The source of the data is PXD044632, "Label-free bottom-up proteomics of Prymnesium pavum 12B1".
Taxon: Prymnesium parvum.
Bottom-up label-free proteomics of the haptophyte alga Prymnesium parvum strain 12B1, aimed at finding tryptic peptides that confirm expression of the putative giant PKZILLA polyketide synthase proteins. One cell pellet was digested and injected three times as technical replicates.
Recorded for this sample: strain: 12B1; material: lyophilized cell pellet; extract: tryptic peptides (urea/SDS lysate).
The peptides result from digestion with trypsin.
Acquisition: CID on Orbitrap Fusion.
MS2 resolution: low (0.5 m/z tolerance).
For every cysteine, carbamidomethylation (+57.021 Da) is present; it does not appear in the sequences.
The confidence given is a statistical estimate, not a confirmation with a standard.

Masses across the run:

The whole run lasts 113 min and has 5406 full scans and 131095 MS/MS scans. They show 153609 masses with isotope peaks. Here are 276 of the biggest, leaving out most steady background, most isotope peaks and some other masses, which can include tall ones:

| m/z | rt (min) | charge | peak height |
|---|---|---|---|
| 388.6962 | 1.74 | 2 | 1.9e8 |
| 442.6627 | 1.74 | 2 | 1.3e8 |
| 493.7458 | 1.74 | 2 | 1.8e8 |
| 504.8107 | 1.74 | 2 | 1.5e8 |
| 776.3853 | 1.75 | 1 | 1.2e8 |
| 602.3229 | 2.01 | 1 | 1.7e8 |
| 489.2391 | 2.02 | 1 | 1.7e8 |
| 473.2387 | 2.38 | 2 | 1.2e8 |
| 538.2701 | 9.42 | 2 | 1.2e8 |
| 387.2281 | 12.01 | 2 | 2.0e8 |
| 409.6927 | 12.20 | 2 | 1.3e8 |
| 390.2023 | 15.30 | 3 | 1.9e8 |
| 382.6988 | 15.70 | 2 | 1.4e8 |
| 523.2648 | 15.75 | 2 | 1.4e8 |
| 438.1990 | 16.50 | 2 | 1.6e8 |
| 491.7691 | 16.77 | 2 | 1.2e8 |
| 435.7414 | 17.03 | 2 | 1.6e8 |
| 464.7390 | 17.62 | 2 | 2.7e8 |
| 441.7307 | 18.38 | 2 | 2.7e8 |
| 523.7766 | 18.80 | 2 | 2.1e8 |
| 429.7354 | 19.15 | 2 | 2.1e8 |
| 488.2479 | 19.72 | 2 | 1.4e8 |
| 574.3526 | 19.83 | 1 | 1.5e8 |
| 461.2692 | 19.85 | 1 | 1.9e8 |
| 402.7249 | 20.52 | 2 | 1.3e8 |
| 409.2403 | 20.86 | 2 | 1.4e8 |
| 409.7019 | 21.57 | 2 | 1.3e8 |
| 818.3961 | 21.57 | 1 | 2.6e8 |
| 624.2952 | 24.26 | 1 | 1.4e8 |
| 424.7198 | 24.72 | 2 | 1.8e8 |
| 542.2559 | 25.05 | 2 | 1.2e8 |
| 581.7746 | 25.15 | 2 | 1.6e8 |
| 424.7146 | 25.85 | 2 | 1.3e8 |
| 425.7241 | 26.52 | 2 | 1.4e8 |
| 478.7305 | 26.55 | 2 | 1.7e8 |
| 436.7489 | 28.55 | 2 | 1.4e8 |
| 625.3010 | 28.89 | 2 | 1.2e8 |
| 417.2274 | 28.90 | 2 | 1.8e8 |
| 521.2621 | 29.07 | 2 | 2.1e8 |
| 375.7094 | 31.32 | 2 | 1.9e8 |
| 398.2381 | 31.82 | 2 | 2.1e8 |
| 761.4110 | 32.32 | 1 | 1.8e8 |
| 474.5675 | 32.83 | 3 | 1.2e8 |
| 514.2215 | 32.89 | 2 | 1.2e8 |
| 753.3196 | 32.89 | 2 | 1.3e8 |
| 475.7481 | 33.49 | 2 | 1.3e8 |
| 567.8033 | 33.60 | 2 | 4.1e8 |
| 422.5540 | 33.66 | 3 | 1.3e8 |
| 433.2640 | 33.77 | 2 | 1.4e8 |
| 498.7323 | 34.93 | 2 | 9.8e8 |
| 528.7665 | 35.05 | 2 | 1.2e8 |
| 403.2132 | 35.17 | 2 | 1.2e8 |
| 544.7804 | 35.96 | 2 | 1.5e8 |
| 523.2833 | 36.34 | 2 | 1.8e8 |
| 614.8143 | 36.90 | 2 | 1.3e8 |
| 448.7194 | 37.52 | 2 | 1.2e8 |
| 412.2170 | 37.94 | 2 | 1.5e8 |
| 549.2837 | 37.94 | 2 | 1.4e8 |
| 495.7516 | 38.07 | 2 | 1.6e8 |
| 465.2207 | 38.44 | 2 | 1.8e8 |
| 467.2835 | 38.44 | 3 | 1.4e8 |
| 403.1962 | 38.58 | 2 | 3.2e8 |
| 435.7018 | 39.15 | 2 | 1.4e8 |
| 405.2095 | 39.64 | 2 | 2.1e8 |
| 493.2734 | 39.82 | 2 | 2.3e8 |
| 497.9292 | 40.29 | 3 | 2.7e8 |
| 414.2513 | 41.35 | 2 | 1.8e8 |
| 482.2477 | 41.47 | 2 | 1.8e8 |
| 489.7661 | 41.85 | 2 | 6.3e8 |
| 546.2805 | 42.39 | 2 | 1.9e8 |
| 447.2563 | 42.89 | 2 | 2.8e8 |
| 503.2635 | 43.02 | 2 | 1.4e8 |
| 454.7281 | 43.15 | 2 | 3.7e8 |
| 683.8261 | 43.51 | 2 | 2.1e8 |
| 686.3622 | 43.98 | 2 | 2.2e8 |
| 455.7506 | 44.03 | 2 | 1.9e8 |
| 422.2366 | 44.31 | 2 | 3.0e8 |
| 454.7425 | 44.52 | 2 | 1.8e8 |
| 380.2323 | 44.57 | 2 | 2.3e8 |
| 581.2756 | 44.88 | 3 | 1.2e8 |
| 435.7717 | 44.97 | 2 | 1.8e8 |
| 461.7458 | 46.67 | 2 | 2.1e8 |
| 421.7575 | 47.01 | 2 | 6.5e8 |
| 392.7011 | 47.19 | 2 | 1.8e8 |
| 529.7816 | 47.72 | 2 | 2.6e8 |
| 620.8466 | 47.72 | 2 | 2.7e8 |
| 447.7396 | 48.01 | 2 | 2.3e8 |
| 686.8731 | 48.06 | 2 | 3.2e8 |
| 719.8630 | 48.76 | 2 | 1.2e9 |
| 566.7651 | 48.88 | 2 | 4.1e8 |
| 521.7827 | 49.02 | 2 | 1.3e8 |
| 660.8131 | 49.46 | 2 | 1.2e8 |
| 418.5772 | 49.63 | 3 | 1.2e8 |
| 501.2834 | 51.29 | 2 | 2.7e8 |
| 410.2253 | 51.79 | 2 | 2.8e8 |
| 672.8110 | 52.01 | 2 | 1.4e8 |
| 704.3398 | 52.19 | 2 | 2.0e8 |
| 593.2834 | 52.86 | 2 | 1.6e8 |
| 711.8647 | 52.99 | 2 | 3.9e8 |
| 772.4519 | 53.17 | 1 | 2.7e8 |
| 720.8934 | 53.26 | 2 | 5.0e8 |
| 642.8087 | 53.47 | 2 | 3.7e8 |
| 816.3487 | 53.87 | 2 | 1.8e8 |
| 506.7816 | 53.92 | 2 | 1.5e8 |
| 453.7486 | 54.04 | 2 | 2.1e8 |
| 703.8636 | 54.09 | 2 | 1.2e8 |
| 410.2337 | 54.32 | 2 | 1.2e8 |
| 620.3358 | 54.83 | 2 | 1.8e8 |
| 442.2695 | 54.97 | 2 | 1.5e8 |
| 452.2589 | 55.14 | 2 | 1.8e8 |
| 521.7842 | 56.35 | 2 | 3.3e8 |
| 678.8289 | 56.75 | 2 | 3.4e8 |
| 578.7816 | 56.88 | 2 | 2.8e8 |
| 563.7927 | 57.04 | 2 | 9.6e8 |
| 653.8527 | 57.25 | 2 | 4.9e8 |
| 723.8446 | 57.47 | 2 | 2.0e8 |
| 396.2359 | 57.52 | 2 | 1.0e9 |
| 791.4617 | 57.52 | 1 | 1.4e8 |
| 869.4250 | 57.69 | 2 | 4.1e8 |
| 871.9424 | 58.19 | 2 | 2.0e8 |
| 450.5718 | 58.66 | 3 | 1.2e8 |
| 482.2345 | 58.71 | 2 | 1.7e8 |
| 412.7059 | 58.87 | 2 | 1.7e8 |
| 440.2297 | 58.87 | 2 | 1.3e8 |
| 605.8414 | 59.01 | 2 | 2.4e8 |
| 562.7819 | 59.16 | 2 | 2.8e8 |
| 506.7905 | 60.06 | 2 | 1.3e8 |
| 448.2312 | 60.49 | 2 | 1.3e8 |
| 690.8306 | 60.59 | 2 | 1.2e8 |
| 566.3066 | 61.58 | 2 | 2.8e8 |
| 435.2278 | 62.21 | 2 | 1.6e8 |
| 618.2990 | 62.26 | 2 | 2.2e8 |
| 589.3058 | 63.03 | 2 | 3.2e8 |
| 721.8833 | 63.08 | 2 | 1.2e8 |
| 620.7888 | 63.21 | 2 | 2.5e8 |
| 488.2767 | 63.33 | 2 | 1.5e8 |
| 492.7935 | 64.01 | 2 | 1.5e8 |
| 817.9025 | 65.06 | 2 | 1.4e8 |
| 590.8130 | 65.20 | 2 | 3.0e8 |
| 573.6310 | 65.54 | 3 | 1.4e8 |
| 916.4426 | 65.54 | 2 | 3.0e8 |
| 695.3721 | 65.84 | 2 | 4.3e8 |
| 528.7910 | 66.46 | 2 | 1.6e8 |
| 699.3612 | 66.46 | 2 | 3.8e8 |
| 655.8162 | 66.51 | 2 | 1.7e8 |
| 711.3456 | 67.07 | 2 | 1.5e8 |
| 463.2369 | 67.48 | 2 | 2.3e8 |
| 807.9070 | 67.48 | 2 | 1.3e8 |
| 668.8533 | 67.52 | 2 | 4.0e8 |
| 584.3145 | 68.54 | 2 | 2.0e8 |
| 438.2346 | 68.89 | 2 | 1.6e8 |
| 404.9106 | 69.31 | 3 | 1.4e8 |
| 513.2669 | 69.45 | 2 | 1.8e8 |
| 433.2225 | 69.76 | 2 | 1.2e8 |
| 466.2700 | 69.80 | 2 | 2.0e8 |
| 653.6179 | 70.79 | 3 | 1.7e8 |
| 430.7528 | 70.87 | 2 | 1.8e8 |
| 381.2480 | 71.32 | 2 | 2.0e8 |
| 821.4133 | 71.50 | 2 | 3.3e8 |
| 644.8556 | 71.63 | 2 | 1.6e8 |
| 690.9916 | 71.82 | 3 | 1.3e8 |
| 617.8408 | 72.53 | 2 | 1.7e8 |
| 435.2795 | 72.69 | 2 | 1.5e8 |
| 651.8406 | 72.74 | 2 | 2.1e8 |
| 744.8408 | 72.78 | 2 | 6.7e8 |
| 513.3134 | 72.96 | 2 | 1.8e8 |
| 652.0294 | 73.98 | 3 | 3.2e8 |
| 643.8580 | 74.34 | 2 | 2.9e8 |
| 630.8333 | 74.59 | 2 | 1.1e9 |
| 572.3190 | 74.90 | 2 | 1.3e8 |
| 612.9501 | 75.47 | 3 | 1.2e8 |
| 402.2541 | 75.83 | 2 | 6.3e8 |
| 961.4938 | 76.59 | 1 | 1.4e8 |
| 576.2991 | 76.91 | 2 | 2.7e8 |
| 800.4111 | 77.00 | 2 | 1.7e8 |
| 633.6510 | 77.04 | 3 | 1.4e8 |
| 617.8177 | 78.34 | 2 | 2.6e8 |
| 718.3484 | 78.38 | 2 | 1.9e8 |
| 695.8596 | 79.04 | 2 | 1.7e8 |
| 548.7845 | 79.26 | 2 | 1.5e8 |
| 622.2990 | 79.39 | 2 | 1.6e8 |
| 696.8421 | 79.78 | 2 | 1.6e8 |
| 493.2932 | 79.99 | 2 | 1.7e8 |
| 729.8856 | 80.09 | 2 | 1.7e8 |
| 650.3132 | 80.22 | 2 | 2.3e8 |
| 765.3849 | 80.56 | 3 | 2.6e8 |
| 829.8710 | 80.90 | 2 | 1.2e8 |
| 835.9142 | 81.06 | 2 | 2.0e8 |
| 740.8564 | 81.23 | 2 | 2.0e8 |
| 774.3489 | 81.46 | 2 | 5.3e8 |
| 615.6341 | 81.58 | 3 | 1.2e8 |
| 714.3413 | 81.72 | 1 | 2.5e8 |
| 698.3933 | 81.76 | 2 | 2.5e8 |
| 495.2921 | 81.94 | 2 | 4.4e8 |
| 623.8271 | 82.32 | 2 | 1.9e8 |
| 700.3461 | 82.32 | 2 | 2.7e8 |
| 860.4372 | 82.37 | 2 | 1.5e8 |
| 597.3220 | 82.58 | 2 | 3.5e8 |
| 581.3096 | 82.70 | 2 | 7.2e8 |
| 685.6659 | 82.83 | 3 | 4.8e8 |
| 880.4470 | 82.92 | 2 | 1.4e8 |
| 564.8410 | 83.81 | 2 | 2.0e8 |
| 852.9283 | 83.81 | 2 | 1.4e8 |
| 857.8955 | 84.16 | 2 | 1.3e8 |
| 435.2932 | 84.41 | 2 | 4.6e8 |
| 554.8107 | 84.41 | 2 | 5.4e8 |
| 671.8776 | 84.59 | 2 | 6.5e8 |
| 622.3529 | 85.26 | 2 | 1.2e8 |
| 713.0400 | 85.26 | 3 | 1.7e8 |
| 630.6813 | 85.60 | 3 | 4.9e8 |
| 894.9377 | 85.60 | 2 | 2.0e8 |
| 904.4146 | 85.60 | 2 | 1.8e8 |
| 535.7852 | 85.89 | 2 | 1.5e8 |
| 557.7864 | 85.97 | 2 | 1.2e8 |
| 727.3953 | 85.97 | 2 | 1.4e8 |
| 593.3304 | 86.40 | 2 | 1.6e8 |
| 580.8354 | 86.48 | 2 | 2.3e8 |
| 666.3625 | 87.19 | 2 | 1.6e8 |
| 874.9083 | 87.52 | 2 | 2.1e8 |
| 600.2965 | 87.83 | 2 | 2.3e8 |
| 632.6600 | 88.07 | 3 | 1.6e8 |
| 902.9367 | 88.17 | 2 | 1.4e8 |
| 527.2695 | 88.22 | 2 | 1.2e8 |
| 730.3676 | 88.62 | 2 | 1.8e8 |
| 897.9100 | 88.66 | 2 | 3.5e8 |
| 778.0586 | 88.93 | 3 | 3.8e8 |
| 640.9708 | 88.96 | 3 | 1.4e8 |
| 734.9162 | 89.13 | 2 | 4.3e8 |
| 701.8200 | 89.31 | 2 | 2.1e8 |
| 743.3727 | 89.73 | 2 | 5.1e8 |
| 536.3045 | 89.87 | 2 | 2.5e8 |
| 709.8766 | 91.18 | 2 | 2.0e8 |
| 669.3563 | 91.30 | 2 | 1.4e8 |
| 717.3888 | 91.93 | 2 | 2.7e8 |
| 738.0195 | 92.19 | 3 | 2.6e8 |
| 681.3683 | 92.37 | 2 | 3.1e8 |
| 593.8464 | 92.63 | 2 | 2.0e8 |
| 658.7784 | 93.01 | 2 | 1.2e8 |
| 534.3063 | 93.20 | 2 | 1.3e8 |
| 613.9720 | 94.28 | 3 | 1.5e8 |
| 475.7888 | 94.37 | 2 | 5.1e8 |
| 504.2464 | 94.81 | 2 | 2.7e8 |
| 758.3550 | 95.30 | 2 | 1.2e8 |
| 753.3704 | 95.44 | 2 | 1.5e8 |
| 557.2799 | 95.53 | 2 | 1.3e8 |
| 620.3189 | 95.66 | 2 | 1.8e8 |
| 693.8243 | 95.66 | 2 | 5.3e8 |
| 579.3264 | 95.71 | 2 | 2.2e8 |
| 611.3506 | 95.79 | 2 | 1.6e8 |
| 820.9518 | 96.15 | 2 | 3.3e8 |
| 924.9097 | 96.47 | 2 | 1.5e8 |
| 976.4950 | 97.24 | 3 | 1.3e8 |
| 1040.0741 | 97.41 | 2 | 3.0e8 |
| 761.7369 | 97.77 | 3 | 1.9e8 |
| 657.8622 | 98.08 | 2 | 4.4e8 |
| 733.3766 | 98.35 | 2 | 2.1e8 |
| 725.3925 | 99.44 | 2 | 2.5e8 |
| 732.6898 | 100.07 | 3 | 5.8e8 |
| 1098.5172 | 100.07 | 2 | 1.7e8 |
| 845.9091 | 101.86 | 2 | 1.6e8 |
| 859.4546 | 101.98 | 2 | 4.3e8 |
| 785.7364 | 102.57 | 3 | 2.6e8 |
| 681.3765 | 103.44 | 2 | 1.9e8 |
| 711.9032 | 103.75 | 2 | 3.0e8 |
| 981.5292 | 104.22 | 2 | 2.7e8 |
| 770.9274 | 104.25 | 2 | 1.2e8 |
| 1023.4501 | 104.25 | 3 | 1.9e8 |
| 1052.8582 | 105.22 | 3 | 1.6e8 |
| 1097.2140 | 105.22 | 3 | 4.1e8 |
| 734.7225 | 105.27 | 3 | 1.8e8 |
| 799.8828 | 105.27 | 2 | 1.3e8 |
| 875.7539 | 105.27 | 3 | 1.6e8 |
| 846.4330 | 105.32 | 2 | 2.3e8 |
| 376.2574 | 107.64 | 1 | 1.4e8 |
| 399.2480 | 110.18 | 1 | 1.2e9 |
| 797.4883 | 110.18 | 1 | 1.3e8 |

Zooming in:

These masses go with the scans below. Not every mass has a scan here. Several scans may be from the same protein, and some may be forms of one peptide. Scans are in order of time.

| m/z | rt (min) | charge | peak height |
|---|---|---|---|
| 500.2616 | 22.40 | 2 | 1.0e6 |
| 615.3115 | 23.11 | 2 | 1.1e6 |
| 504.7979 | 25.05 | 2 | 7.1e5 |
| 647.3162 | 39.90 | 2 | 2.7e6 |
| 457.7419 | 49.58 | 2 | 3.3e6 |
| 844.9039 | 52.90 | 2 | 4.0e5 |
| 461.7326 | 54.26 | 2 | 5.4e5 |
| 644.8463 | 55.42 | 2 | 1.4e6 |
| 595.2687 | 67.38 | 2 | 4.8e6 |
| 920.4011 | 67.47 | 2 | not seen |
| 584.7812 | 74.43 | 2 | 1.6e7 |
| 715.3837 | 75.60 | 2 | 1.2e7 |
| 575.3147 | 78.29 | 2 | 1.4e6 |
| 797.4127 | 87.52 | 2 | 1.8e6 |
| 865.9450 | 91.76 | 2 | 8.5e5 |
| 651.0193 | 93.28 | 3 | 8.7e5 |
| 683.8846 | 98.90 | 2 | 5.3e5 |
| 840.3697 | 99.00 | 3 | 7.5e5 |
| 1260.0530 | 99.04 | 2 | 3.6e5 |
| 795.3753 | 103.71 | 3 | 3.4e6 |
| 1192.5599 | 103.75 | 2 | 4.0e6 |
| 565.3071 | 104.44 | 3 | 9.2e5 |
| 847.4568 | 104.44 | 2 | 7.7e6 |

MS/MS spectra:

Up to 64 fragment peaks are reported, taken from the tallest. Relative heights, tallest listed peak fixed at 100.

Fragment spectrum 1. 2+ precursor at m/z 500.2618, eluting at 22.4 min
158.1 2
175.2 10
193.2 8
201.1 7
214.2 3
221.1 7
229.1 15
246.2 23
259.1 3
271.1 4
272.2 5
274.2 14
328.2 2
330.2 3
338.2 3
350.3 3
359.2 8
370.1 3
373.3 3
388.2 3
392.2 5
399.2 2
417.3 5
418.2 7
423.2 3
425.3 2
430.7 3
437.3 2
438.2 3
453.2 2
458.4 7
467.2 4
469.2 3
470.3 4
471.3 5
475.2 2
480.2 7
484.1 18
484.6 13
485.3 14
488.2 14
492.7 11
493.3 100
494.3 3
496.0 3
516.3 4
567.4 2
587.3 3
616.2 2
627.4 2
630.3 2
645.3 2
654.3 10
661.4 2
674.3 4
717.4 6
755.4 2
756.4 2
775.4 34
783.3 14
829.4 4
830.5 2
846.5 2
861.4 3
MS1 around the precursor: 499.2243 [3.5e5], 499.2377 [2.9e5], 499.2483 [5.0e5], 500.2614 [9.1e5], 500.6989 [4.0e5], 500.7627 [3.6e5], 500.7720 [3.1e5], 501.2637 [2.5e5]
Ion assignments: none
Candidates: unknown

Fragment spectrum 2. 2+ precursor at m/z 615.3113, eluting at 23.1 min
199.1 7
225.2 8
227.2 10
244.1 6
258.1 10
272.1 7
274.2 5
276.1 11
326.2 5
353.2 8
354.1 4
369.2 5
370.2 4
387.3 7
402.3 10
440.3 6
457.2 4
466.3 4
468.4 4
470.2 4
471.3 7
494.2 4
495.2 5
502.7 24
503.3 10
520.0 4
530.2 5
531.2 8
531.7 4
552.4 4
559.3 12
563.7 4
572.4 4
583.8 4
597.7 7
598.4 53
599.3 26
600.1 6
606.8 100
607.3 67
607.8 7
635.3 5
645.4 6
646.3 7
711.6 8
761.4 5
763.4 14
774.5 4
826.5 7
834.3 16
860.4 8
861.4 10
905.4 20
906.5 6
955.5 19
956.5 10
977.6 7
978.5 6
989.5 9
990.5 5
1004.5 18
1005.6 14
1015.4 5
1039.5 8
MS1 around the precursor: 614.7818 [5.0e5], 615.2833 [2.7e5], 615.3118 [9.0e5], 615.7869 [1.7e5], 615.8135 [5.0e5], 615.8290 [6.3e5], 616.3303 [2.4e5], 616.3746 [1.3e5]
Ion assignments: b(2)-NH3 (225.2) | y(2) (274.2) | b(4)-NH3 (353.2) | y(3) (402.3) | b(5)-NH3 (440.3) | b(5) (457.2) | y(4) (530.2) | y(5) (645.4) | y(7) (860.4)
Candidates:
- QLGASQDQQVR (99%)
Protein: PH domain-containing protein (AB1Y20_002444, A0AB34J7Z4)

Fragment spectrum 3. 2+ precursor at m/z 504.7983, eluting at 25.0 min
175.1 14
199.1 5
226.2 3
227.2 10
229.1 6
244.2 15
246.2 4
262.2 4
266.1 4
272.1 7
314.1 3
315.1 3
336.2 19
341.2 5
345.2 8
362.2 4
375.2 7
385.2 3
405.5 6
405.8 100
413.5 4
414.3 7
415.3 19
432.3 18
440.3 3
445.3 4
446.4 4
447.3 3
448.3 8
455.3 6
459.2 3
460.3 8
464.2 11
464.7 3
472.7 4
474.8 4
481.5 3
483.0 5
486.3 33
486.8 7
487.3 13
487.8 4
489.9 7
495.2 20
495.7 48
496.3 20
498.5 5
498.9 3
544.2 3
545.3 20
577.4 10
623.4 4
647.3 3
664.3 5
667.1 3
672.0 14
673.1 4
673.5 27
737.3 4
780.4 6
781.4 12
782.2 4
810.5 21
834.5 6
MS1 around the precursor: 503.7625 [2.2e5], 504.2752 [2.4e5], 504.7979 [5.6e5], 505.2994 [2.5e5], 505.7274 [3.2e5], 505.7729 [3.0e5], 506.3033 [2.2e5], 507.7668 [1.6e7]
Ion assignments: y(1) (175.1) | b(2) (199.1) | b(3) (336.2) | y(3) (345.2) | y(7)++ (405.8) | y(4)-H2O (414.3) | y(4)-NH3 (415.3) | y(4) (432.3) | b(4) (464.2) | p-H2O++ (495.7) | y(5) (545.3) | b(5) (577.4) | b(6) (664.3) | y(6) (673.5) | y(7) (810.5) | b(8) (834.5)
Candidates:
- VVHQISGIR (99%)
Protein: SPRY domain-containing protein (AB1Y20_007612, A0AB34IVQ7)

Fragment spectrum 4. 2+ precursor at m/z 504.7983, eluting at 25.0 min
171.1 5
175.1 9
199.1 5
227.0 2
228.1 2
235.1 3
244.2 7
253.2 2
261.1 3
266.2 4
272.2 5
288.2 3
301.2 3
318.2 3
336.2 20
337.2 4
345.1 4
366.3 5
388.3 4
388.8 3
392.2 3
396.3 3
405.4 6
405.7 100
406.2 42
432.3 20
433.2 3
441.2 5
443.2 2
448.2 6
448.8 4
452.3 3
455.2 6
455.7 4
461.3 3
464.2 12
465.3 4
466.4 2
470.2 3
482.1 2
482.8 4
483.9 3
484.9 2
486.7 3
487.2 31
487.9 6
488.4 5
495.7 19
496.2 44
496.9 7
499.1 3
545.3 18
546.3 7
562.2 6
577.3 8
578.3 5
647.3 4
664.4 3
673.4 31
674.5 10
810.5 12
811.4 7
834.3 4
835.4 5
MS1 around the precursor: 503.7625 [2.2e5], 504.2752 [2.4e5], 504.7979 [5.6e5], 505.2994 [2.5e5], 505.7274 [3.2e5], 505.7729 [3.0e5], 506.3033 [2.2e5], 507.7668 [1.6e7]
The same precursor as scan 3 and at about the same time. Recurring here: that scan's b(5), b(6), y(1), y(4), y(5), y(6), y(7) and y(7)++.
Ion assignments: a(2) (171.1) | y(1) (175.1) | b(2) (199.1) | y(2) (288.2) | b(3)-H2O (318.2) | b(3) (336.2) | y(7)++ (405.7) | y(4) (432.3) | y(4) isotope (433.2) | b(4) (464.2) | b(4) isotope (465.3) | p-H2O++ (495.7) | y(5) (545.3) | y(5) isotope (546.3) | b(5) (577.3) | b(6)-NH3 (647.3) | b(6) (664.4) | y(6) (673.4) | y(6) isotope (674.5) | y(7) (810.5) | y(7) isotope (811.4)
Candidates:
- VVHQISGIR (99%)
Protein: SPRY domain-containing protein (AB1Y20_007612, A0AB34IVQ7)

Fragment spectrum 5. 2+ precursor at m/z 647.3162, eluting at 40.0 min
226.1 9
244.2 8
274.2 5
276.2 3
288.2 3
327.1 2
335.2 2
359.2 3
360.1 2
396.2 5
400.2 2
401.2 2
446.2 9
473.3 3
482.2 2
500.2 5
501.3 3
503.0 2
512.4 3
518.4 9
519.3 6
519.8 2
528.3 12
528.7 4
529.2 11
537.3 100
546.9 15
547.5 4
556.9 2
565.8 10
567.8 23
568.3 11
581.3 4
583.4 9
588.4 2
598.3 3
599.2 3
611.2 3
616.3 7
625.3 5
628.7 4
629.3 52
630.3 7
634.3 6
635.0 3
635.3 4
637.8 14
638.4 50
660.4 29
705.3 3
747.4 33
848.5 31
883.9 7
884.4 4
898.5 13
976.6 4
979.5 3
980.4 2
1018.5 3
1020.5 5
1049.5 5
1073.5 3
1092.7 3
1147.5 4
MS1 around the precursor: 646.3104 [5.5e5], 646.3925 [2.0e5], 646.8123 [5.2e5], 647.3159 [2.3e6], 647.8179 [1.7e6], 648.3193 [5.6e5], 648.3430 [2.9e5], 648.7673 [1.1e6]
Ion assignments: y(2) (276.2) | b(4) (446.2) | y(10)-H2O++ (528.3) | y(10)++ (537.3) | y(11)++ (565.8) | b(6)-H2O (616.3) | b(6) (634.3) | p-H2O++ (638.4) | y(6) (660.4) | y(7) (747.4) | y(8) (848.5) | y(9) (976.6) | b(10) (1018.5) | y(10) (1073.5) | b(11) (1147.5)
Candidates:
- YGPQTSPSSIEK (99%)
Protein: Glutathione peroxidase (AB1Y20_004737, A0AB34IZM6)

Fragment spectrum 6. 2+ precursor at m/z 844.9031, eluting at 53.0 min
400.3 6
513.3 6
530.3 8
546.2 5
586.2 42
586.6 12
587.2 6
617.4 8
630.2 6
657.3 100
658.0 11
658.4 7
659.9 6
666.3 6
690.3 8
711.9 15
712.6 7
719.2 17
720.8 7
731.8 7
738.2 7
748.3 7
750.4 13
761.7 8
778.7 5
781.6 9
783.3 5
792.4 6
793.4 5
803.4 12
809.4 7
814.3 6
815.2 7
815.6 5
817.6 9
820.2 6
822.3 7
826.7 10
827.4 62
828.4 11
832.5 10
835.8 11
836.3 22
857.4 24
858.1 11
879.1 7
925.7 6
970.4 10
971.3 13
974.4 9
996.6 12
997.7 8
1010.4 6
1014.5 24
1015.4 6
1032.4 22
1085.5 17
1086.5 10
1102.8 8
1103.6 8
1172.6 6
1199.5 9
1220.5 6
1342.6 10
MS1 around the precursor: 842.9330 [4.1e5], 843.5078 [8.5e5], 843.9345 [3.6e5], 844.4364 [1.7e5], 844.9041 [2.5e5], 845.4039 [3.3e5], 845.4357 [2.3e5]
Ion assignments: y(6) (586.2) | y(7) (657.3) | b(7) (719.2) | b(8)-H2O (814.3) | p-H2O++ (835.8) | y(9) (857.4) | y(10) (970.4) | b(10)-H2O (1014.5) | b(10) (1032.4) | b(11)-H2O (1085.5) | b(11)-H2O isotope (1086.5) | b(11) (1103.6) | a(12) (1172.6) | b(14) (1342.6)
Candidates:
- SSDEAQTLTVAPAADGR (90%)
Protein: Uncharacterized protein (AB1Y20_012422, A0AB34IIQ1)

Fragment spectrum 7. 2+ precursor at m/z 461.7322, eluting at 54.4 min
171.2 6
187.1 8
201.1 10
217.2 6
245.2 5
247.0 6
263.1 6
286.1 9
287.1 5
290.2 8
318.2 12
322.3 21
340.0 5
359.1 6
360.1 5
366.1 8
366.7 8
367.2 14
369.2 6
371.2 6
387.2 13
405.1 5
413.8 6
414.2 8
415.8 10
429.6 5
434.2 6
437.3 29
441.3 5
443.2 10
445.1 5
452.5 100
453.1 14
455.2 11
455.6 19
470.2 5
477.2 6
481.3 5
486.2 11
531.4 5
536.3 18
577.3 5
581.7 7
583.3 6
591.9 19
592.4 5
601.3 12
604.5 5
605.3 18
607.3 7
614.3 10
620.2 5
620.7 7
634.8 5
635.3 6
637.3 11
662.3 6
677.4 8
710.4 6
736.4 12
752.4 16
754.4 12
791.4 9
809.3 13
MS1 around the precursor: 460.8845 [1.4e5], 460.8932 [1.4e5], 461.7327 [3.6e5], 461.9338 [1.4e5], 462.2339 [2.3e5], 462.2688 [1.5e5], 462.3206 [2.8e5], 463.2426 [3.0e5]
Ion assignments: b(2) (171.2) | b(3) (286.1) | y(2) (322.3) | b(4)-H2O (369.2) | b(4) (387.2) | y(3) (437.3) | p-H2O++ (452.5) | b(5) (486.2) | y(4) (536.3) | b(6)-H2O (583.3) | b(6) (601.3) | y(5) (637.3) | y(6) (752.4) | y(7) (809.3)
Candidates:
- LGDTVDFR (99%)
Protein: Uncharacterized protein (AB1Y20_012422, A0AB34IIQ1)

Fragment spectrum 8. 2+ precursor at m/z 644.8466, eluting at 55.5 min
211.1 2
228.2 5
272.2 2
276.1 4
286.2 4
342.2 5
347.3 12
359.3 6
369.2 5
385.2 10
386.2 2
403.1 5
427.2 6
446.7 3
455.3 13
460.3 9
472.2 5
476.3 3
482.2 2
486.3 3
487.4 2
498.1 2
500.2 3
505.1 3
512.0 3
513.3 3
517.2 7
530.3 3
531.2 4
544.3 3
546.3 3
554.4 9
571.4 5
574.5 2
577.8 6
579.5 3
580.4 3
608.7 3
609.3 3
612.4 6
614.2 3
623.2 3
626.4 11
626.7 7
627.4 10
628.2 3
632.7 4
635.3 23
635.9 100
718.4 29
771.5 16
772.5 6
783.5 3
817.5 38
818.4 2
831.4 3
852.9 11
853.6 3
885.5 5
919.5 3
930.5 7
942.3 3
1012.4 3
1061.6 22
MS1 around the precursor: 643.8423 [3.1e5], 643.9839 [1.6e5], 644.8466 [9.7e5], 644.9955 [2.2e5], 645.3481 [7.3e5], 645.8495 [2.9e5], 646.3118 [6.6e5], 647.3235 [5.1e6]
Ion assignments: b(2)-NH3 (211.1) | b(3)-NH3 (342.2) | y(3) (347.3) | b(3) (359.3) | b(4)-NH3 (455.3) | b(4) (472.2) | b(5)-NH3 (554.4) | b(5) (571.4) | p-H2O++ (635.9) | y(7) (718.4) | y(8) (817.5) | y(8) isotope (818.4) | y(9) (930.5) | y(10) (1061.6)
Candidates:
- QVMIVANDATVK (99%)
Protein: methylcrotonoyl-CoA carboxylase (AB1Y20_015338, A0AB34JWH3)

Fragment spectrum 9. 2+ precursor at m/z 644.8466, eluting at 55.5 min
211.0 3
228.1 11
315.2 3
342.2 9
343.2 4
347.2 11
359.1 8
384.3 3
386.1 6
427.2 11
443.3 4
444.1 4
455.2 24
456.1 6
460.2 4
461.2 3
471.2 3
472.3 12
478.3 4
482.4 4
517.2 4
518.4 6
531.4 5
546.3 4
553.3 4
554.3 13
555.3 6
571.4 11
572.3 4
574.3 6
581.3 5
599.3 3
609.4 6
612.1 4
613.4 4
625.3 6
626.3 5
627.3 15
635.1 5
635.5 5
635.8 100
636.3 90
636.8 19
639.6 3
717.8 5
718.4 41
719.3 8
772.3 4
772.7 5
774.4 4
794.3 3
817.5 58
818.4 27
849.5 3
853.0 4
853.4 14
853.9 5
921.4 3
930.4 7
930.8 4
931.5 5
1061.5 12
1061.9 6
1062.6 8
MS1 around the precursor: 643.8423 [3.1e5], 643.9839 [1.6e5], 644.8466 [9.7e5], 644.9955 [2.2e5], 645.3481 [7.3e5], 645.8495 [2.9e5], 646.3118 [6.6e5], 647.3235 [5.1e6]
Same precursor as scan 8 and at about the same time. Recurring here: that scan's b(3), b(4), b(5), y(3), y(7), y(8) and y(10).
Ion assignments: b(2)-NH3 (211.0) | b(2) (228.1) | b(3)-NH3 (342.2) | y(3) (347.2) | b(3) (359.1) | b(4)-NH3 (455.2) | b(4)-NH3 isotope (456.1) | b(4) (472.3) | y(10)++ (531.4) | b(5)-H2O (553.3) | b(5)-NH3 (554.3) | b(5)-NH3 isotope (555.3) | b(5) (571.4) | b(5) isotope (572.3) | b(6)-NH3 (625.3) | p-H2O++ (635.8) | y(7) (718.4) | y(7) isotope (719.3) | y(8) (817.5) | y(8) isotope (818.4) | b(8)-H2O (853.4) | y(10) (1061.5)
Candidates:
- QVMIVANDATVK (90%)
Protein: methylcrotonoyl-CoA carboxylase (AB1Y20_015338, A0AB34JWH3)

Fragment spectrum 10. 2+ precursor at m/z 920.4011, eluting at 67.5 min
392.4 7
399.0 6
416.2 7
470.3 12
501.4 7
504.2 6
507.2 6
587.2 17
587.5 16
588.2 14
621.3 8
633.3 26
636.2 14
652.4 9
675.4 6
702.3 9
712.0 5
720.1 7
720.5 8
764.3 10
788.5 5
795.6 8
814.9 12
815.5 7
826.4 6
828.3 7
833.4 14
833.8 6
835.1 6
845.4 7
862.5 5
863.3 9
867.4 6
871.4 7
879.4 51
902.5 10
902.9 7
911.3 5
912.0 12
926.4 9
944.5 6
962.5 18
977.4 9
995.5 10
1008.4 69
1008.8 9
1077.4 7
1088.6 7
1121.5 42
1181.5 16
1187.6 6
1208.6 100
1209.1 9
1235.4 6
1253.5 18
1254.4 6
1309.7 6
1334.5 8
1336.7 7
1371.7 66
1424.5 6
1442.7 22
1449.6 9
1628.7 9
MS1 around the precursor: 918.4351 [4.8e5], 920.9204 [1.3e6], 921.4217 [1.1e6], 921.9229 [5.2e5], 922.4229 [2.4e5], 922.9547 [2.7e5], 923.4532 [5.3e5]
Ion assignments: b(4) (416.2) | y(5) (587.2) | b(6) (588.2) | b(9)-NH3 (828.3) | b(9) (845.4) | a(10) or y(8)-H2O (977.4) | y(8) (995.5) | b(11)-H2O (1088.6) | y(10) (1181.5) | b(12) (1253.5) | b(12) isotope (1254.4) | y(12) (1309.7) | y(13) (1424.5)
Candidates:
- LCAADGAGECTFPSEVR (90%)
Protein: Uncharacterized protein (AB1Y20_012422, A0AB34IIQ1)

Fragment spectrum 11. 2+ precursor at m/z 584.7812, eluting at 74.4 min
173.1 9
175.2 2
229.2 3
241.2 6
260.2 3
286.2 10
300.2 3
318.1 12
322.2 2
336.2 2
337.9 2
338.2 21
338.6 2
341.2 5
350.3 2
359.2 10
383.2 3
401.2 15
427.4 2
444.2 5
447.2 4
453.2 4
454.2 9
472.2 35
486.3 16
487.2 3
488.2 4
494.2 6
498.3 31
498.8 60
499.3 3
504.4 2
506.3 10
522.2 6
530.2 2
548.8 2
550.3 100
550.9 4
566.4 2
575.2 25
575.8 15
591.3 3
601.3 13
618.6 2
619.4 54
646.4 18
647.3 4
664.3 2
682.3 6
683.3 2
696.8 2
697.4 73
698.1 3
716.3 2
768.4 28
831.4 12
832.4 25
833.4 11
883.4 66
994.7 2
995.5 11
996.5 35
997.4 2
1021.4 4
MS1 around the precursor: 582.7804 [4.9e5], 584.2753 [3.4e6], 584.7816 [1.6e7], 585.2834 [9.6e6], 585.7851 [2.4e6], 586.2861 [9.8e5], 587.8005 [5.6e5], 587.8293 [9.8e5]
Ion assignments: b(2) (173.1) | y(1) (175.2) | b(3) (286.2) | y(2) (338.2) | b(4)-H2O (383.2) | b(4) (401.2) | a(5) (444.2) | y(3) (453.2) | b(5)-H2O (454.2) | b(5) (472.2) | y(8)++ (498.8) | y(4) (550.3) | p-H2O++ (575.8) | a(6) (591.3) | b(6)-H2O (601.3) | b(6) (619.4) | y(5) (697.4) | y(6) (768.4) | b(8) (831.4) | y(7) (883.4) | y(8) (996.5) | y(8) isotope (997.4)
Candidates:
- TAIDAFPDYR (99%)
Protein: V-type proton ATPase subunit (AB1Y20_019006, A0AB34JRY3)

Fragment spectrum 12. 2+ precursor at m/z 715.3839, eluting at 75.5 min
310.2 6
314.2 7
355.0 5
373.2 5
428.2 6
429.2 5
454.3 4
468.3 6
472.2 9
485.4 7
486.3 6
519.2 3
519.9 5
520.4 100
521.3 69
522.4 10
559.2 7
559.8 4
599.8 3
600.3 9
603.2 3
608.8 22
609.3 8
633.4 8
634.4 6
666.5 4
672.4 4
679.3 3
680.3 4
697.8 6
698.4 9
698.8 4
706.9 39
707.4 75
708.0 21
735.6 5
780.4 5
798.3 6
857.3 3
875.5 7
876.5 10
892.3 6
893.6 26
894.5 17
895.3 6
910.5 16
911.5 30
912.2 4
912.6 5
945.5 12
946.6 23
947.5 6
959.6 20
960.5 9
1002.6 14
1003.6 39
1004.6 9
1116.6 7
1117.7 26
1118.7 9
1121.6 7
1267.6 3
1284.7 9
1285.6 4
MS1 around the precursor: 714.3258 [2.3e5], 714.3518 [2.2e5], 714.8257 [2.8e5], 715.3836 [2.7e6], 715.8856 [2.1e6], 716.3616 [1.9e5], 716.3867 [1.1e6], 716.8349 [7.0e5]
Ion assignments: y(2) (310.2) | b(3) (314.2) | b(4) (428.2) | b(5)-NH3 (468.3) | b(5) (485.4) | y(4) (520.4) | y(11)++ (608.8) | y(5) (633.4) | b(7)-NH3 (679.3) | p-H2O++ (706.9) | b(8)-NH3 (780.4) | b(9)-NH3 (893.6) | b(9)-NH3 isotope (894.5) | b(9) (910.5) | y(8) (945.5) | y(9) (1002.6) | y(10) (1116.6)
Candidates:
- VDVNGPNTLPLYK (99%)
Protein: Glutathione peroxidase (AB1Y20_004737, A0AB34IZM6)

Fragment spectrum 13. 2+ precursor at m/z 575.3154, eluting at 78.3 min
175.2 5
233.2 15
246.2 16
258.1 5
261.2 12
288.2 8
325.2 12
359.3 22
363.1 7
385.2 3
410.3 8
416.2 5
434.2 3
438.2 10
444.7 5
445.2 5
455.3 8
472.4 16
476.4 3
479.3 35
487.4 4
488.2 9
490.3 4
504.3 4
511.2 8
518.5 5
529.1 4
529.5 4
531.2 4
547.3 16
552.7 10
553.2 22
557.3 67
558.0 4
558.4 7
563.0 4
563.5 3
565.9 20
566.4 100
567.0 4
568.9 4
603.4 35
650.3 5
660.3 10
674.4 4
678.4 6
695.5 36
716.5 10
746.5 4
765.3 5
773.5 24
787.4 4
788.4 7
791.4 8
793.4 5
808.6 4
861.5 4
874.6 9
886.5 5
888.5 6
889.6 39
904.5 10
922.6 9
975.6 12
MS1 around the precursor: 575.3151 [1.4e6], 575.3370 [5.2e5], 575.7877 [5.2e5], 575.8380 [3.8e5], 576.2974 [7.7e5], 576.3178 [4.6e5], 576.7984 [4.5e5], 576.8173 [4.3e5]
Ion assignments: y(2) (246.2) | b(3)-H2O (258.1) | y(3) (359.3) | b(5)-H2O (416.2) | b(5) (434.2) | y(4)-NH3 (455.3) | y(4) (472.4) | y(9)++ (488.2) | b(6) (547.3) | p-H2O++ (566.4) | y(5) (603.4) | a(7) (650.3) | b(7)-H2O (660.3) | b(7) (678.4) | y(6) (716.5) | y(7) (773.5) | b(8) (791.4) | y(8) (874.6) | b(9)-H2O (886.5) | b(9) (904.5) | y(9) (975.6)
Candidates:
- SSTTGIMLLAR (99%)
Protein: Transmembrane protein 231 (AB1Y20_000009, A0AB34K7R5)

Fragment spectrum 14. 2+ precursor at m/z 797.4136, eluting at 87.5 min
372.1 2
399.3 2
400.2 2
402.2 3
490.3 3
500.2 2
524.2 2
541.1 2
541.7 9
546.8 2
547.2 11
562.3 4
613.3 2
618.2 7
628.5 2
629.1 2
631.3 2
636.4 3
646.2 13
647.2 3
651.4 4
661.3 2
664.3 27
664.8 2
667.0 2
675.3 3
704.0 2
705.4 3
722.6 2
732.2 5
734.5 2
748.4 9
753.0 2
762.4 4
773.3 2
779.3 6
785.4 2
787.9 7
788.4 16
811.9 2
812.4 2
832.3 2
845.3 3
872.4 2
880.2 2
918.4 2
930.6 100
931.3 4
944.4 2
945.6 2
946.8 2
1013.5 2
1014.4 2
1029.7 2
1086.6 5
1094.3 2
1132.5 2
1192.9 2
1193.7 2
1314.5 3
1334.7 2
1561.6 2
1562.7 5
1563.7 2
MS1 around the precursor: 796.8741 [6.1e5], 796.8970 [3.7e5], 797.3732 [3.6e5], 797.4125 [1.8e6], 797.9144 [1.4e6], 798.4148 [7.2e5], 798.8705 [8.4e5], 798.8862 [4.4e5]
Ion assignments: b(4)-H2O (490.3) | b(5)-H2O (547.2) | a(6) (636.4) | b(6)-H2O (646.2) | y(13)++ (651.4) | b(6) (664.3) | y(6) (705.4) | y(7) (762.4) | p-H2O++ (788.4) | b(8) (832.3) | b(9)-NH3 (872.4) | y(9) (930.6) | y(11) (1086.6) | b(13) (1334.7)
Candidates:
- EYSQGVPAGFQGIIK (99%)
Protein: SPRY domain-containing protein (AB1Y20_007612, A0AB34IVQ7)

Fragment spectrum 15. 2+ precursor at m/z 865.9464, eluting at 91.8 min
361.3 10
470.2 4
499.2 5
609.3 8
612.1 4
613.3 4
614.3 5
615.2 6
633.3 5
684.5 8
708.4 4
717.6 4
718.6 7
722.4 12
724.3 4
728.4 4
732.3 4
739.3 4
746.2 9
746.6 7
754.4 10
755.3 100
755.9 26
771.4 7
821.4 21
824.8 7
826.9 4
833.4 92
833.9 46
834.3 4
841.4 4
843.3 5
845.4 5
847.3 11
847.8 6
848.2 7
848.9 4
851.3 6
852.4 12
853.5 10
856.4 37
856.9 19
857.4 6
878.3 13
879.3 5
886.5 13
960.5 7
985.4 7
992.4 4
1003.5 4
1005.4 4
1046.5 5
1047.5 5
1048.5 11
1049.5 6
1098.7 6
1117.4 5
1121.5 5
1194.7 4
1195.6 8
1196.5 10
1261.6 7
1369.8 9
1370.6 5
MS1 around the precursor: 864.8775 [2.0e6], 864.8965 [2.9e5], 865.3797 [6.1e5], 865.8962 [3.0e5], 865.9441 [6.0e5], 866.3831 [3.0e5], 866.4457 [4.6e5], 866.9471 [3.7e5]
Ion assignments: b(4) (470.2) | y(4) (499.2) | y(6)-H2O (609.3) | b(5)-H2O (615.2) | b(5) (633.3) | y(7) (684.5) | b(6)-H2O (728.4) | b(6) (746.2) | y(8)-NH3 (754.4) | y(8) (771.4) | b(7) (845.4) | p-H2O++ (856.9) | y(9) (886.5) | b(8) (960.5) | y(10) (985.4) | y(11) (1098.7) | y(12) (1261.6)
Candidates:
- LPCVYLVDSGGANLPR (90%)
Protein: methylcrotonoyl-CoA carboxylase (AB1Y20_015338, A0AB34JWH3)

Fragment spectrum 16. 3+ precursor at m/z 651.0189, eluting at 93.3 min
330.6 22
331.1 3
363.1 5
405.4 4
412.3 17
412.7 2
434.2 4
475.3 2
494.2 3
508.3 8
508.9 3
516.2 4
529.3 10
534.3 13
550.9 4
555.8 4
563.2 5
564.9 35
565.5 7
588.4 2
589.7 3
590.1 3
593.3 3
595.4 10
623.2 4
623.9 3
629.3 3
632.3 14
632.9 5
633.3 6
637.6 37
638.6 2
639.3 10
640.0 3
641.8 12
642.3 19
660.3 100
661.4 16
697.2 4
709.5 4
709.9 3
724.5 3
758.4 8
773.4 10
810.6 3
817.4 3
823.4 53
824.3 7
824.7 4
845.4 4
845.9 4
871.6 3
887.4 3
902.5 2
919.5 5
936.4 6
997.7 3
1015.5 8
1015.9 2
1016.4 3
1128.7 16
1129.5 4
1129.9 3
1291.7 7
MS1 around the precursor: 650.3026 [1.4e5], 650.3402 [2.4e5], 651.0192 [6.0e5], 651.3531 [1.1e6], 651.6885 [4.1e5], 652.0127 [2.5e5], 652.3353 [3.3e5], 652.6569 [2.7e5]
Ion assignments: y(6)++ (330.6) | y(3) (363.1) | y(7)++ (412.3) | y(4) (434.2) | b(9)++ (508.3) | b(4) (534.3) | y(5) (563.2) | b(10)++ (564.9) | b(11)-H2O++ (637.6) | y(6)-H2O (642.3) | y(6) (660.3) | y(6) isotope (661.4) | y(13)++ (709.5) | y(7) (823.4) | y(7) isotope (824.3) | b(8) (902.5) | y(8)-NH3 (919.5) | y(8) (936.4) | b(9) (1015.5) | b(10) (1128.7) | b(10) isotope (1129.5) | b(11) (1291.7)
Candidates:
- EKLYPTIGLLYPEATSR (99%)
Protein: V-type proton ATPase subunit (AB1Y20_019006, A0AB34JRY3)

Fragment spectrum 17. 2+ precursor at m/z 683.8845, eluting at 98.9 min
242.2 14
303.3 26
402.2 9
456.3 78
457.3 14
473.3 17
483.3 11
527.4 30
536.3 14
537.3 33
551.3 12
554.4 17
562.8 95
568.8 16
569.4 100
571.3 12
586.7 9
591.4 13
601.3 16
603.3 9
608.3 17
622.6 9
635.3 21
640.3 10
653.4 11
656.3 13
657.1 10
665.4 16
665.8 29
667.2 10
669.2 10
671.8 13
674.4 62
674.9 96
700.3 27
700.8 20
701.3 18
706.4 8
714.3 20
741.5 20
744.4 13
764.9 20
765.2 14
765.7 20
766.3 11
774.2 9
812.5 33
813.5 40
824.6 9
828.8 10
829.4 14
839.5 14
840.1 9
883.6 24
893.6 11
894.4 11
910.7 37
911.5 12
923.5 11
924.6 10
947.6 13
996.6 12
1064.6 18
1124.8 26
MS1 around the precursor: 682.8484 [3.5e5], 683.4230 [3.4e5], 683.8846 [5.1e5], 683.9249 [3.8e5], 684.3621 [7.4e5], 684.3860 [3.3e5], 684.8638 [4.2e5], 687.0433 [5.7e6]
Ion assignments: y(3) (303.3) | y(4) (402.2) | y(5) (473.3) | b(5)-H2O (536.3) | b(5) (554.4) | y(11)++ (562.8) | y(6) (601.3) | b(6)-H2O (635.3) | b(6) (653.4) | p-H2O++ (674.9) | y(7) (714.3) | y(8) (813.5) | b(9)-H2O (947.6) | b(10) (1064.6) | y(11) (1124.8)
Candidates:
- ELPDVVLQAVGAR (99%)
Protein: Poly(A) polymerase (AB1Y20_010823, A0AB34IQE3)

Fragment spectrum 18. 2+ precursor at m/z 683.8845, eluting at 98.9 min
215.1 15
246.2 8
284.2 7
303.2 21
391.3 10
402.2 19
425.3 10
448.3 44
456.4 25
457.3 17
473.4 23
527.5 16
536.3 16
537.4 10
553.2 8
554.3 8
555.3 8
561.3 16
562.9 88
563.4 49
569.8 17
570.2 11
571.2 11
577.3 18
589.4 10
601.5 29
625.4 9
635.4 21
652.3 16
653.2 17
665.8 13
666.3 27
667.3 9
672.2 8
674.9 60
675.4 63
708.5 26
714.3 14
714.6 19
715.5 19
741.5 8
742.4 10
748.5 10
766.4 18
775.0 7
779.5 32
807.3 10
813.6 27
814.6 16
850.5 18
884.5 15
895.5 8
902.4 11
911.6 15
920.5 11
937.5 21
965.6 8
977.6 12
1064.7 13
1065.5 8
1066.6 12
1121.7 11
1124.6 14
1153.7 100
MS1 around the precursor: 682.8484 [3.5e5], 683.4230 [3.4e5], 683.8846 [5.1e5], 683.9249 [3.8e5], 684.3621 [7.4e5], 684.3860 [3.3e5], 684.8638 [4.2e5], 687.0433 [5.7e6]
Same precursor as scan 17 and at about the same time. Recurring here: scan 17's y(3), y(4), y(5), y(6), y(7), y(8), y(11) and y(11)++.
Ion assignments: a(2) (215.1) | y(2) (246.2) | y(3) (303.2) | y(4) (402.2) | y(5) (473.4) | b(5)-H2O (536.3) | b(5) (554.3) | y(11)++ (562.9) | y(6) (601.5) | b(6)-H2O (635.4) | b(6) (653.2) | p-H2O++ (674.9) | y(7) (714.6) | b(7)-H2O (748.5) | b(7) (766.4) | y(8) (813.6) | y(8) isotope (814.6) | y(9)-NH3 (895.5) | b(9) (965.6) | b(10) (1064.7) | b(10) isotope (1065.5) | b(11) (1121.7) | y(11) (1124.6)
Candidates:
- ELPDVVLQAVGAR (99%)
Protein: Poly(A) polymerase (AB1Y20_010823, A0AB34IQE3)

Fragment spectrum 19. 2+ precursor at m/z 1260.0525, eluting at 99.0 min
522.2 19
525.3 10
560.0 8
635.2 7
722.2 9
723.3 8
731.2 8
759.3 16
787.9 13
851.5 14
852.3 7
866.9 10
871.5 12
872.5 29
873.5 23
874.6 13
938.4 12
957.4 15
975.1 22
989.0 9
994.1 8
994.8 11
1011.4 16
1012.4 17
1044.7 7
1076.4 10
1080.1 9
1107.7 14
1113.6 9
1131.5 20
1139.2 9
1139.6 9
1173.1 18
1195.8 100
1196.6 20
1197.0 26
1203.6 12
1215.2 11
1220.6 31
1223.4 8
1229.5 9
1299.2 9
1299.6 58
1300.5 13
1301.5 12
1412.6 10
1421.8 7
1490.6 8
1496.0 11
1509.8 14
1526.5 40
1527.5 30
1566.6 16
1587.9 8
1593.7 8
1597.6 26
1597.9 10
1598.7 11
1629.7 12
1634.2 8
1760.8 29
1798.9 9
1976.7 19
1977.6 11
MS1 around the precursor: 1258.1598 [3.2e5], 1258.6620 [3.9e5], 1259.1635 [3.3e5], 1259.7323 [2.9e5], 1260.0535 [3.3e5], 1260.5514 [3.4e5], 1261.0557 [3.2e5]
Ion assignments: y(4) (522.2) | b(6)-H2O (525.3) | y(5) (635.2) | y(6) (722.2) | a(8) (731.2) | b(8) (759.3) | y(7) (851.5) | y(7) isotope (852.3) | y(15)++ (938.4) | y(16)++ (989.0) | y(8) (1011.4) | b(11) (1107.7) | y(19)++ (1131.5) | y(9) (1139.2) | b(12)-NH3 (1203.6) | b(12) (1220.6) | y(10) (1299.6) | y(10) isotope (1300.5) | y(11) (1412.6) | b(14)-H2O (1490.6) | y(12) (1526.5) | y(12) isotope (1527.5) | y(13) (1597.6) | y(14) (1760.8) | y(16) (1976.7) | y(16) isotope (1977.6)
Candidates:
- SGILTATDYANLCQCESIEDMK (99%)
Protein: V-type proton ATPase subunit (AB1Y20_019006, A0AB34JRY3)

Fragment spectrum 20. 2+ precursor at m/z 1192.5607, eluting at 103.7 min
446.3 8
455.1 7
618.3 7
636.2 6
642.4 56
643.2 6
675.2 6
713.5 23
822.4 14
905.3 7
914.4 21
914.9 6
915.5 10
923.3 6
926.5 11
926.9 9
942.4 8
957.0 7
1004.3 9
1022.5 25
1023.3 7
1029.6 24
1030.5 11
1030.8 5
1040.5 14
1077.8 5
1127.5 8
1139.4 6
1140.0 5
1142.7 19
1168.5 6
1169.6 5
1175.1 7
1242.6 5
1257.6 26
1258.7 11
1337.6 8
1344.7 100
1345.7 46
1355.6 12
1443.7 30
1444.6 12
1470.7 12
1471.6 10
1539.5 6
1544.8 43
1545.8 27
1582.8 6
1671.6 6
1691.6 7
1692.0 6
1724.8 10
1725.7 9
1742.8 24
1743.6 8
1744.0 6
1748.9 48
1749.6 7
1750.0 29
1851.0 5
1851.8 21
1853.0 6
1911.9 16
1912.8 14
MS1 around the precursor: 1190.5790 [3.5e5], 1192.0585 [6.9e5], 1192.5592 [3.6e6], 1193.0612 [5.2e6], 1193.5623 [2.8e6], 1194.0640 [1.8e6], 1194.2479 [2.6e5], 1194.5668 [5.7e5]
Ion assignments: y(4) (446.3) | b(6)-H2O (455.1) | b(7)-H2O (618.3) | b(7) (636.2) | y(6) (642.4) | y(6) isotope (643.2) | b(8)-H2O (675.2) | y(7) or y(14)-H2O++ (713.5) | b(9)-H2O (822.4) | y(9) (914.4) | b(10)-H2O (923.3) | b(11)-H2O (1022.5) | b(11)-H2O isotope (1023.3) | y(10) (1029.6) | y(10) isotope (1030.5) | b(11) (1040.5) | b(12) (1127.5) | y(23)-H2O++ (1140.0) | y(11) (1142.7) | b(13) (1242.6) | y(12) (1257.6) | y(12) isotope (1258.7) | b(14)-H2O (1337.6) | y(13) (1344.7) | y(13) isotope (1345.7) | b(14) (1355.6) | y(14) (1443.7) | y(14) isotope (1444.6) | b(15) (1470.7) | b(15) isotope (1471.6) | y(15) (1544.8) | y(15) isotope (1545.8) | b(17) (1671.6) | y(16) (1692.0) | b(18)-H2O (1724.8) | b(18)-H2O isotope (1725.7) | b(18) (1742.8) | y(17) (1748.9) | y(18) (1911.9) | y(18) isotope (1912.8)
Candidates:
- SAADGAYGFTVSDLDSNAPVDLAK (99%)
Protein: Glutathione peroxidase (AB1Y20_004737, A0AB34IZM6)

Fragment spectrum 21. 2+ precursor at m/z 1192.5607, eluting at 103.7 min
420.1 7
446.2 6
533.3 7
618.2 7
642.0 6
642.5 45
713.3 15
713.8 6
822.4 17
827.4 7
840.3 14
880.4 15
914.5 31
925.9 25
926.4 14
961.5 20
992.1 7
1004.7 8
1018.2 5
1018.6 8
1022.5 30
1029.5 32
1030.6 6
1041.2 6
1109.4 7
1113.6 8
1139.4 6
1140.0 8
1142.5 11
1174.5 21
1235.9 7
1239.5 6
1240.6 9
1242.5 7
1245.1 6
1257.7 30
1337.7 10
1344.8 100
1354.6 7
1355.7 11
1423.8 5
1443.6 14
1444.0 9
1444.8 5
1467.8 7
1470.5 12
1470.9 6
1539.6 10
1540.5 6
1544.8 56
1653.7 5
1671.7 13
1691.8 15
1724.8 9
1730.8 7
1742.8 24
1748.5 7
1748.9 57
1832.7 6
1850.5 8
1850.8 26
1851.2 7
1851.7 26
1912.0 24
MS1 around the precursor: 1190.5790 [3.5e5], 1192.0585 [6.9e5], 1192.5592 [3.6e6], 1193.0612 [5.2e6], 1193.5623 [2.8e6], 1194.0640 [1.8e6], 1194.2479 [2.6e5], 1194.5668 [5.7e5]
The same precursor as scan 20 and at about the same time. Shared peaks include scan 20's y(11), y(12), y(13), y(14), y(15), y(16), y(17) and y(18).
Ion assignments: y(4) (446.2) | b(7)-H2O (618.2) | y(6) (642.5) | y(7) (713.3) | b(9)-H2O (822.4) | y(8) (827.4) | b(9) (840.3) | y(9) (914.5) | y(19)++ (992.1) | b(11)-H2O (1022.5) | y(10) (1029.5) | y(10) isotope (1030.6) | b(12)-H2O (1109.4) | y(22)++ (1113.6) | y(11) (1142.5) | y(12)-H2O (1239.5) | y(12)-NH3 (1240.6) | b(13) (1242.5) | y(12) (1257.7) | b(14)-H2O (1337.7) | y(13) (1344.8) | b(14) (1355.7) | y(14) (1443.6) | b(15) (1470.5) | b(16)-H2O (1539.6) | b(16)-H2O isotope (1540.5) | y(15) (1544.8) | b(17)-H2O (1653.7) | b(17) (1671.7) | y(16) (1691.8) | b(18)-H2O (1724.8) | y(17)-H2O (1730.8) | b(18) (1742.8) | y(17) (1748.9) | y(18) (1912.0)
Candidates:
- SAADGAYGFTVSDLDSNAPVDLAK (99%)
Protein: Glutathione peroxidase (AB1Y20_004737, A0AB34IZM6)

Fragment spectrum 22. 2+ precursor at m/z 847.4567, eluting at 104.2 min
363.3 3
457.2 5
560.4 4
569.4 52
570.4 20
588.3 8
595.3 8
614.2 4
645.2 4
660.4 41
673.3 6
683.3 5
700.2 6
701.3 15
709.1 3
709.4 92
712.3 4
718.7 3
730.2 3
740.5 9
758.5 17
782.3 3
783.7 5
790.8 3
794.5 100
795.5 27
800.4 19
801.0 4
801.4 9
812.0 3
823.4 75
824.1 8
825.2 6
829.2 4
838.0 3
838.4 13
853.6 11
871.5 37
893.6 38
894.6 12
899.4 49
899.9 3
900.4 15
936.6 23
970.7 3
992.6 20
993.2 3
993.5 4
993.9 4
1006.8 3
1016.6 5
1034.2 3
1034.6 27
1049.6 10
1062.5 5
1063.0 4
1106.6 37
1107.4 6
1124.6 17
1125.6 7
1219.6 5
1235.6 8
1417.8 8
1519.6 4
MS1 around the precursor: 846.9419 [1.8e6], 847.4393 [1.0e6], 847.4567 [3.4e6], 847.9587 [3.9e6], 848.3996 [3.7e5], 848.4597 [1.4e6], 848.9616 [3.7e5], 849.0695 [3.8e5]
Against scan 16, this peptide measures about 257.14 Da lighter. Recurring here: scan 16's y(3), y(6), y(7), y(8) and y(13)++. Shifted by that mass: that scan's b(9) to 758.5 (b(7) here), b(10) to 871.5 (b(8) here), b(11) to 1034.6 (b(9) here).
Ion assignments: y(3) (363.3) | b(4)-H2O (457.2) | a(5) (560.4) | b(5) (588.3) | y(6) (660.4) | y(13)++ (709.4) | b(7)-H2O (740.5) | b(7) (758.5) | y(7) (823.4) | p-H2O++ (838.4) | b(8)-H2O (853.6) | b(8) (871.5) | y(8) (936.6) | b(9)-H2O (1016.6) | b(9) (1034.6) | y(9) (1049.6) | y(10) (1106.6) | y(11) (1219.6) | y(13) (1417.8)
Candidates:
- LYPTIGLLYPEATSR (99%)
Protein: V-type proton ATPase subunit (AB1Y20_019006, A0AB34JRY3)

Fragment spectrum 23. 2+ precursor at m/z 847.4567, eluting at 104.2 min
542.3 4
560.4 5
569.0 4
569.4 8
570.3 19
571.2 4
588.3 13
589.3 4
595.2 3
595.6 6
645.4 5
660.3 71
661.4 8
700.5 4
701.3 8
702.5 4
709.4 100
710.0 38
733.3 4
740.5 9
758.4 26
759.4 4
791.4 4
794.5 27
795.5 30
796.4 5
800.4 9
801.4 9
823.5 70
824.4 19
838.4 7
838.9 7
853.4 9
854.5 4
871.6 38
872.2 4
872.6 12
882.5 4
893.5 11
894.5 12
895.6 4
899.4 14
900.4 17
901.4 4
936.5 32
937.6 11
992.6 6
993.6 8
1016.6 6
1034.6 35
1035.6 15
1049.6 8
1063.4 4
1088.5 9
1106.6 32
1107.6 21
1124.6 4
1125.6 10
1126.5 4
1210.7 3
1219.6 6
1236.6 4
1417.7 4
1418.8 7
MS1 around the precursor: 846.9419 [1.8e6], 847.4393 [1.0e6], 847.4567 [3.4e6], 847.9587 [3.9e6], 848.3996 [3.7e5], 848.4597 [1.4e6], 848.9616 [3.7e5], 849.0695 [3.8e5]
Same precursor as scan 22 and at about the same time. The peaks in common include that scan's y(6), y(7), y(8), y(9), y(10), y(11), y(13) and y(13)++.
Ion assignments: a(5) (560.4) | b(5)-H2O (570.3) | b(5)-H2O isotope (571.2) | b(5) (588.3) | b(5) isotope (589.3) | b(6) (645.4) | y(6) (660.3) | y(6) isotope (661.4) | y(13)++ (709.4) | b(7)-H2O (740.5) | b(7) (758.4) | b(7) isotope (759.4) | y(7) (823.5) | y(7) isotope (824.4) | p-H2O++ (838.4) | b(8)-H2O (853.4) | b(8)-H2O isotope (854.5) | b(8) (871.6) | y(8) (936.5) | y(8) isotope (937.6) | b(9)-H2O (1016.6) | b(9) (1034.6) | b(9) isotope (1035.6) | y(9) (1049.6) | y(10)-H2O (1088.5) | y(10) (1106.6) | y(10) isotope (1107.6) | y(11) (1219.6) | y(13) (1417.7)
Candidates:
- LYPTIGLLYPEATSR (99%)
Protein: V-type proton ATPase subunit (AB1Y20_019006, A0AB34JRY3)

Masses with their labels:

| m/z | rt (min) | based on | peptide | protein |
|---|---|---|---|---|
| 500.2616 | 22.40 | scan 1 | unassigned | - |
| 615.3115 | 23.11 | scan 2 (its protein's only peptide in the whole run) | QLGASQDQQVR | PH domain-containing protein (A0AB34J7Z4) (rests on one peptide) |
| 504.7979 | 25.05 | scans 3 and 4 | VVHQISGIR | SPRY domain-containing protein (A0AB34IVQ7) |
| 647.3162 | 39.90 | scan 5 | YGPQTSPSSIEK | Glutathione peroxidase (A0AB34IZM6) |
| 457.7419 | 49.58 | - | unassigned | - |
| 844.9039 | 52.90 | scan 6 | SSDEAQTLTVAPAADGR | Uncharacterized protein (A0AB34IIQ1) |
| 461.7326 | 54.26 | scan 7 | LGDTVDFR | Uncharacterized protein (A0AB34IIQ1) |
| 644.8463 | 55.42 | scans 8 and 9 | QVMIVANDATVK | methylcrotonoyl-CoA carboxylase (A0AB34JWH3) |
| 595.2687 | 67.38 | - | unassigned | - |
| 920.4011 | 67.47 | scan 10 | LCAADGAGECTFPSEVR | Uncharacterized protein (A0AB34IIQ1) |
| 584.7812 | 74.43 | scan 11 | TAIDAFPDYR | V-type proton ATPase subunit (A0AB34JRY3) |
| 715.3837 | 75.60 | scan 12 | VDVNGPNTLPLYK | Glutathione peroxidase (A0AB34IZM6) |
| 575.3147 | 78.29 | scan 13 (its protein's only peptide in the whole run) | SSTTGIMLLAR | Transmembrane protein 231 (A0AB34K7R5) (rests on one peptide) |
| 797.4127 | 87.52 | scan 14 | EYSQGVPAGFQGIIK | SPRY domain-containing protein (A0AB34IVQ7) |
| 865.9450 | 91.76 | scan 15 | LPCVYLVDSGGANLPR | methylcrotonoyl-CoA carboxylase (A0AB34JWH3) |
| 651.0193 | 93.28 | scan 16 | EKLYPTIGLLYPEATSR | V-type proton ATPase subunit (A0AB34JRY3) |
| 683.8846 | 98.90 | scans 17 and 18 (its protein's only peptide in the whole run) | ELPDVVLQAVGAR | Poly(A) polymerase (A0AB34IQE3) (rests on one peptide) |
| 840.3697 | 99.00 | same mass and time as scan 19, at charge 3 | SGILTATDYANLCQCESIEDMK | V-type proton ATPase subunit (A0AB34JRY3) |
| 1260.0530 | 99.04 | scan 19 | SGILTATDYANLCQCESIEDMK | V-type proton ATPase subunit (A0AB34JRY3) |
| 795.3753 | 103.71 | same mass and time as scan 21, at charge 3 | SAADGAYGFTVSDLDSNAPVDLAK | Glutathione peroxidase (A0AB34IZM6) |
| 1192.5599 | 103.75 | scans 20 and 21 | SAADGAYGFTVSDLDSNAPVDLAK | Glutathione peroxidase (A0AB34IZM6) |
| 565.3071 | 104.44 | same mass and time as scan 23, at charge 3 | LYPTIGLLYPEATSR | V-type proton ATPase subunit (A0AB34JRY3) |
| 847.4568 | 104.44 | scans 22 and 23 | LYPTIGLLYPEATSR | V-type proton ATPase subunit (A0AB34JRY3) |

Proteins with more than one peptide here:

- Scans 3, 4 and 14: 2 peptides of SPRY domain-containing protein (AB1Y20_007612, A0AB34IVQ7). These scans cover residues 129-137 and 160-174 of its 180 residues.
- Scans 5, 12, 20 and 21: 3 peptides of Glutathione peroxidase (AB1Y20_004737, A0AB34IZM6). These scans cover residues 42-65, 121-133 and 166-177 of its 185 residues.
- Scans 6, 7 and 10: 3 peptides of Uncharacterized protein (AB1Y20_012422, A0AB34IIQ1). These scans cover residues 732-748, 1100-1107 and 1423-1439 of its 2457 residues.
- Scans 8, 9 and 15: 2 peptides of methylcrotonoyl-CoA carboxylase (AB1Y20_015338, A0AB34JWH3). These scans cover residues 133-144 and 168-183 of its 566 residues.
- Scans 11, 16, 19, 22 and 23: 4 peptides of V-type proton ATPase subunit (AB1Y20_019006, A0AB34JRY3). These scans cover residues 20-41, 233-249 and 261-270 of its 348 residues.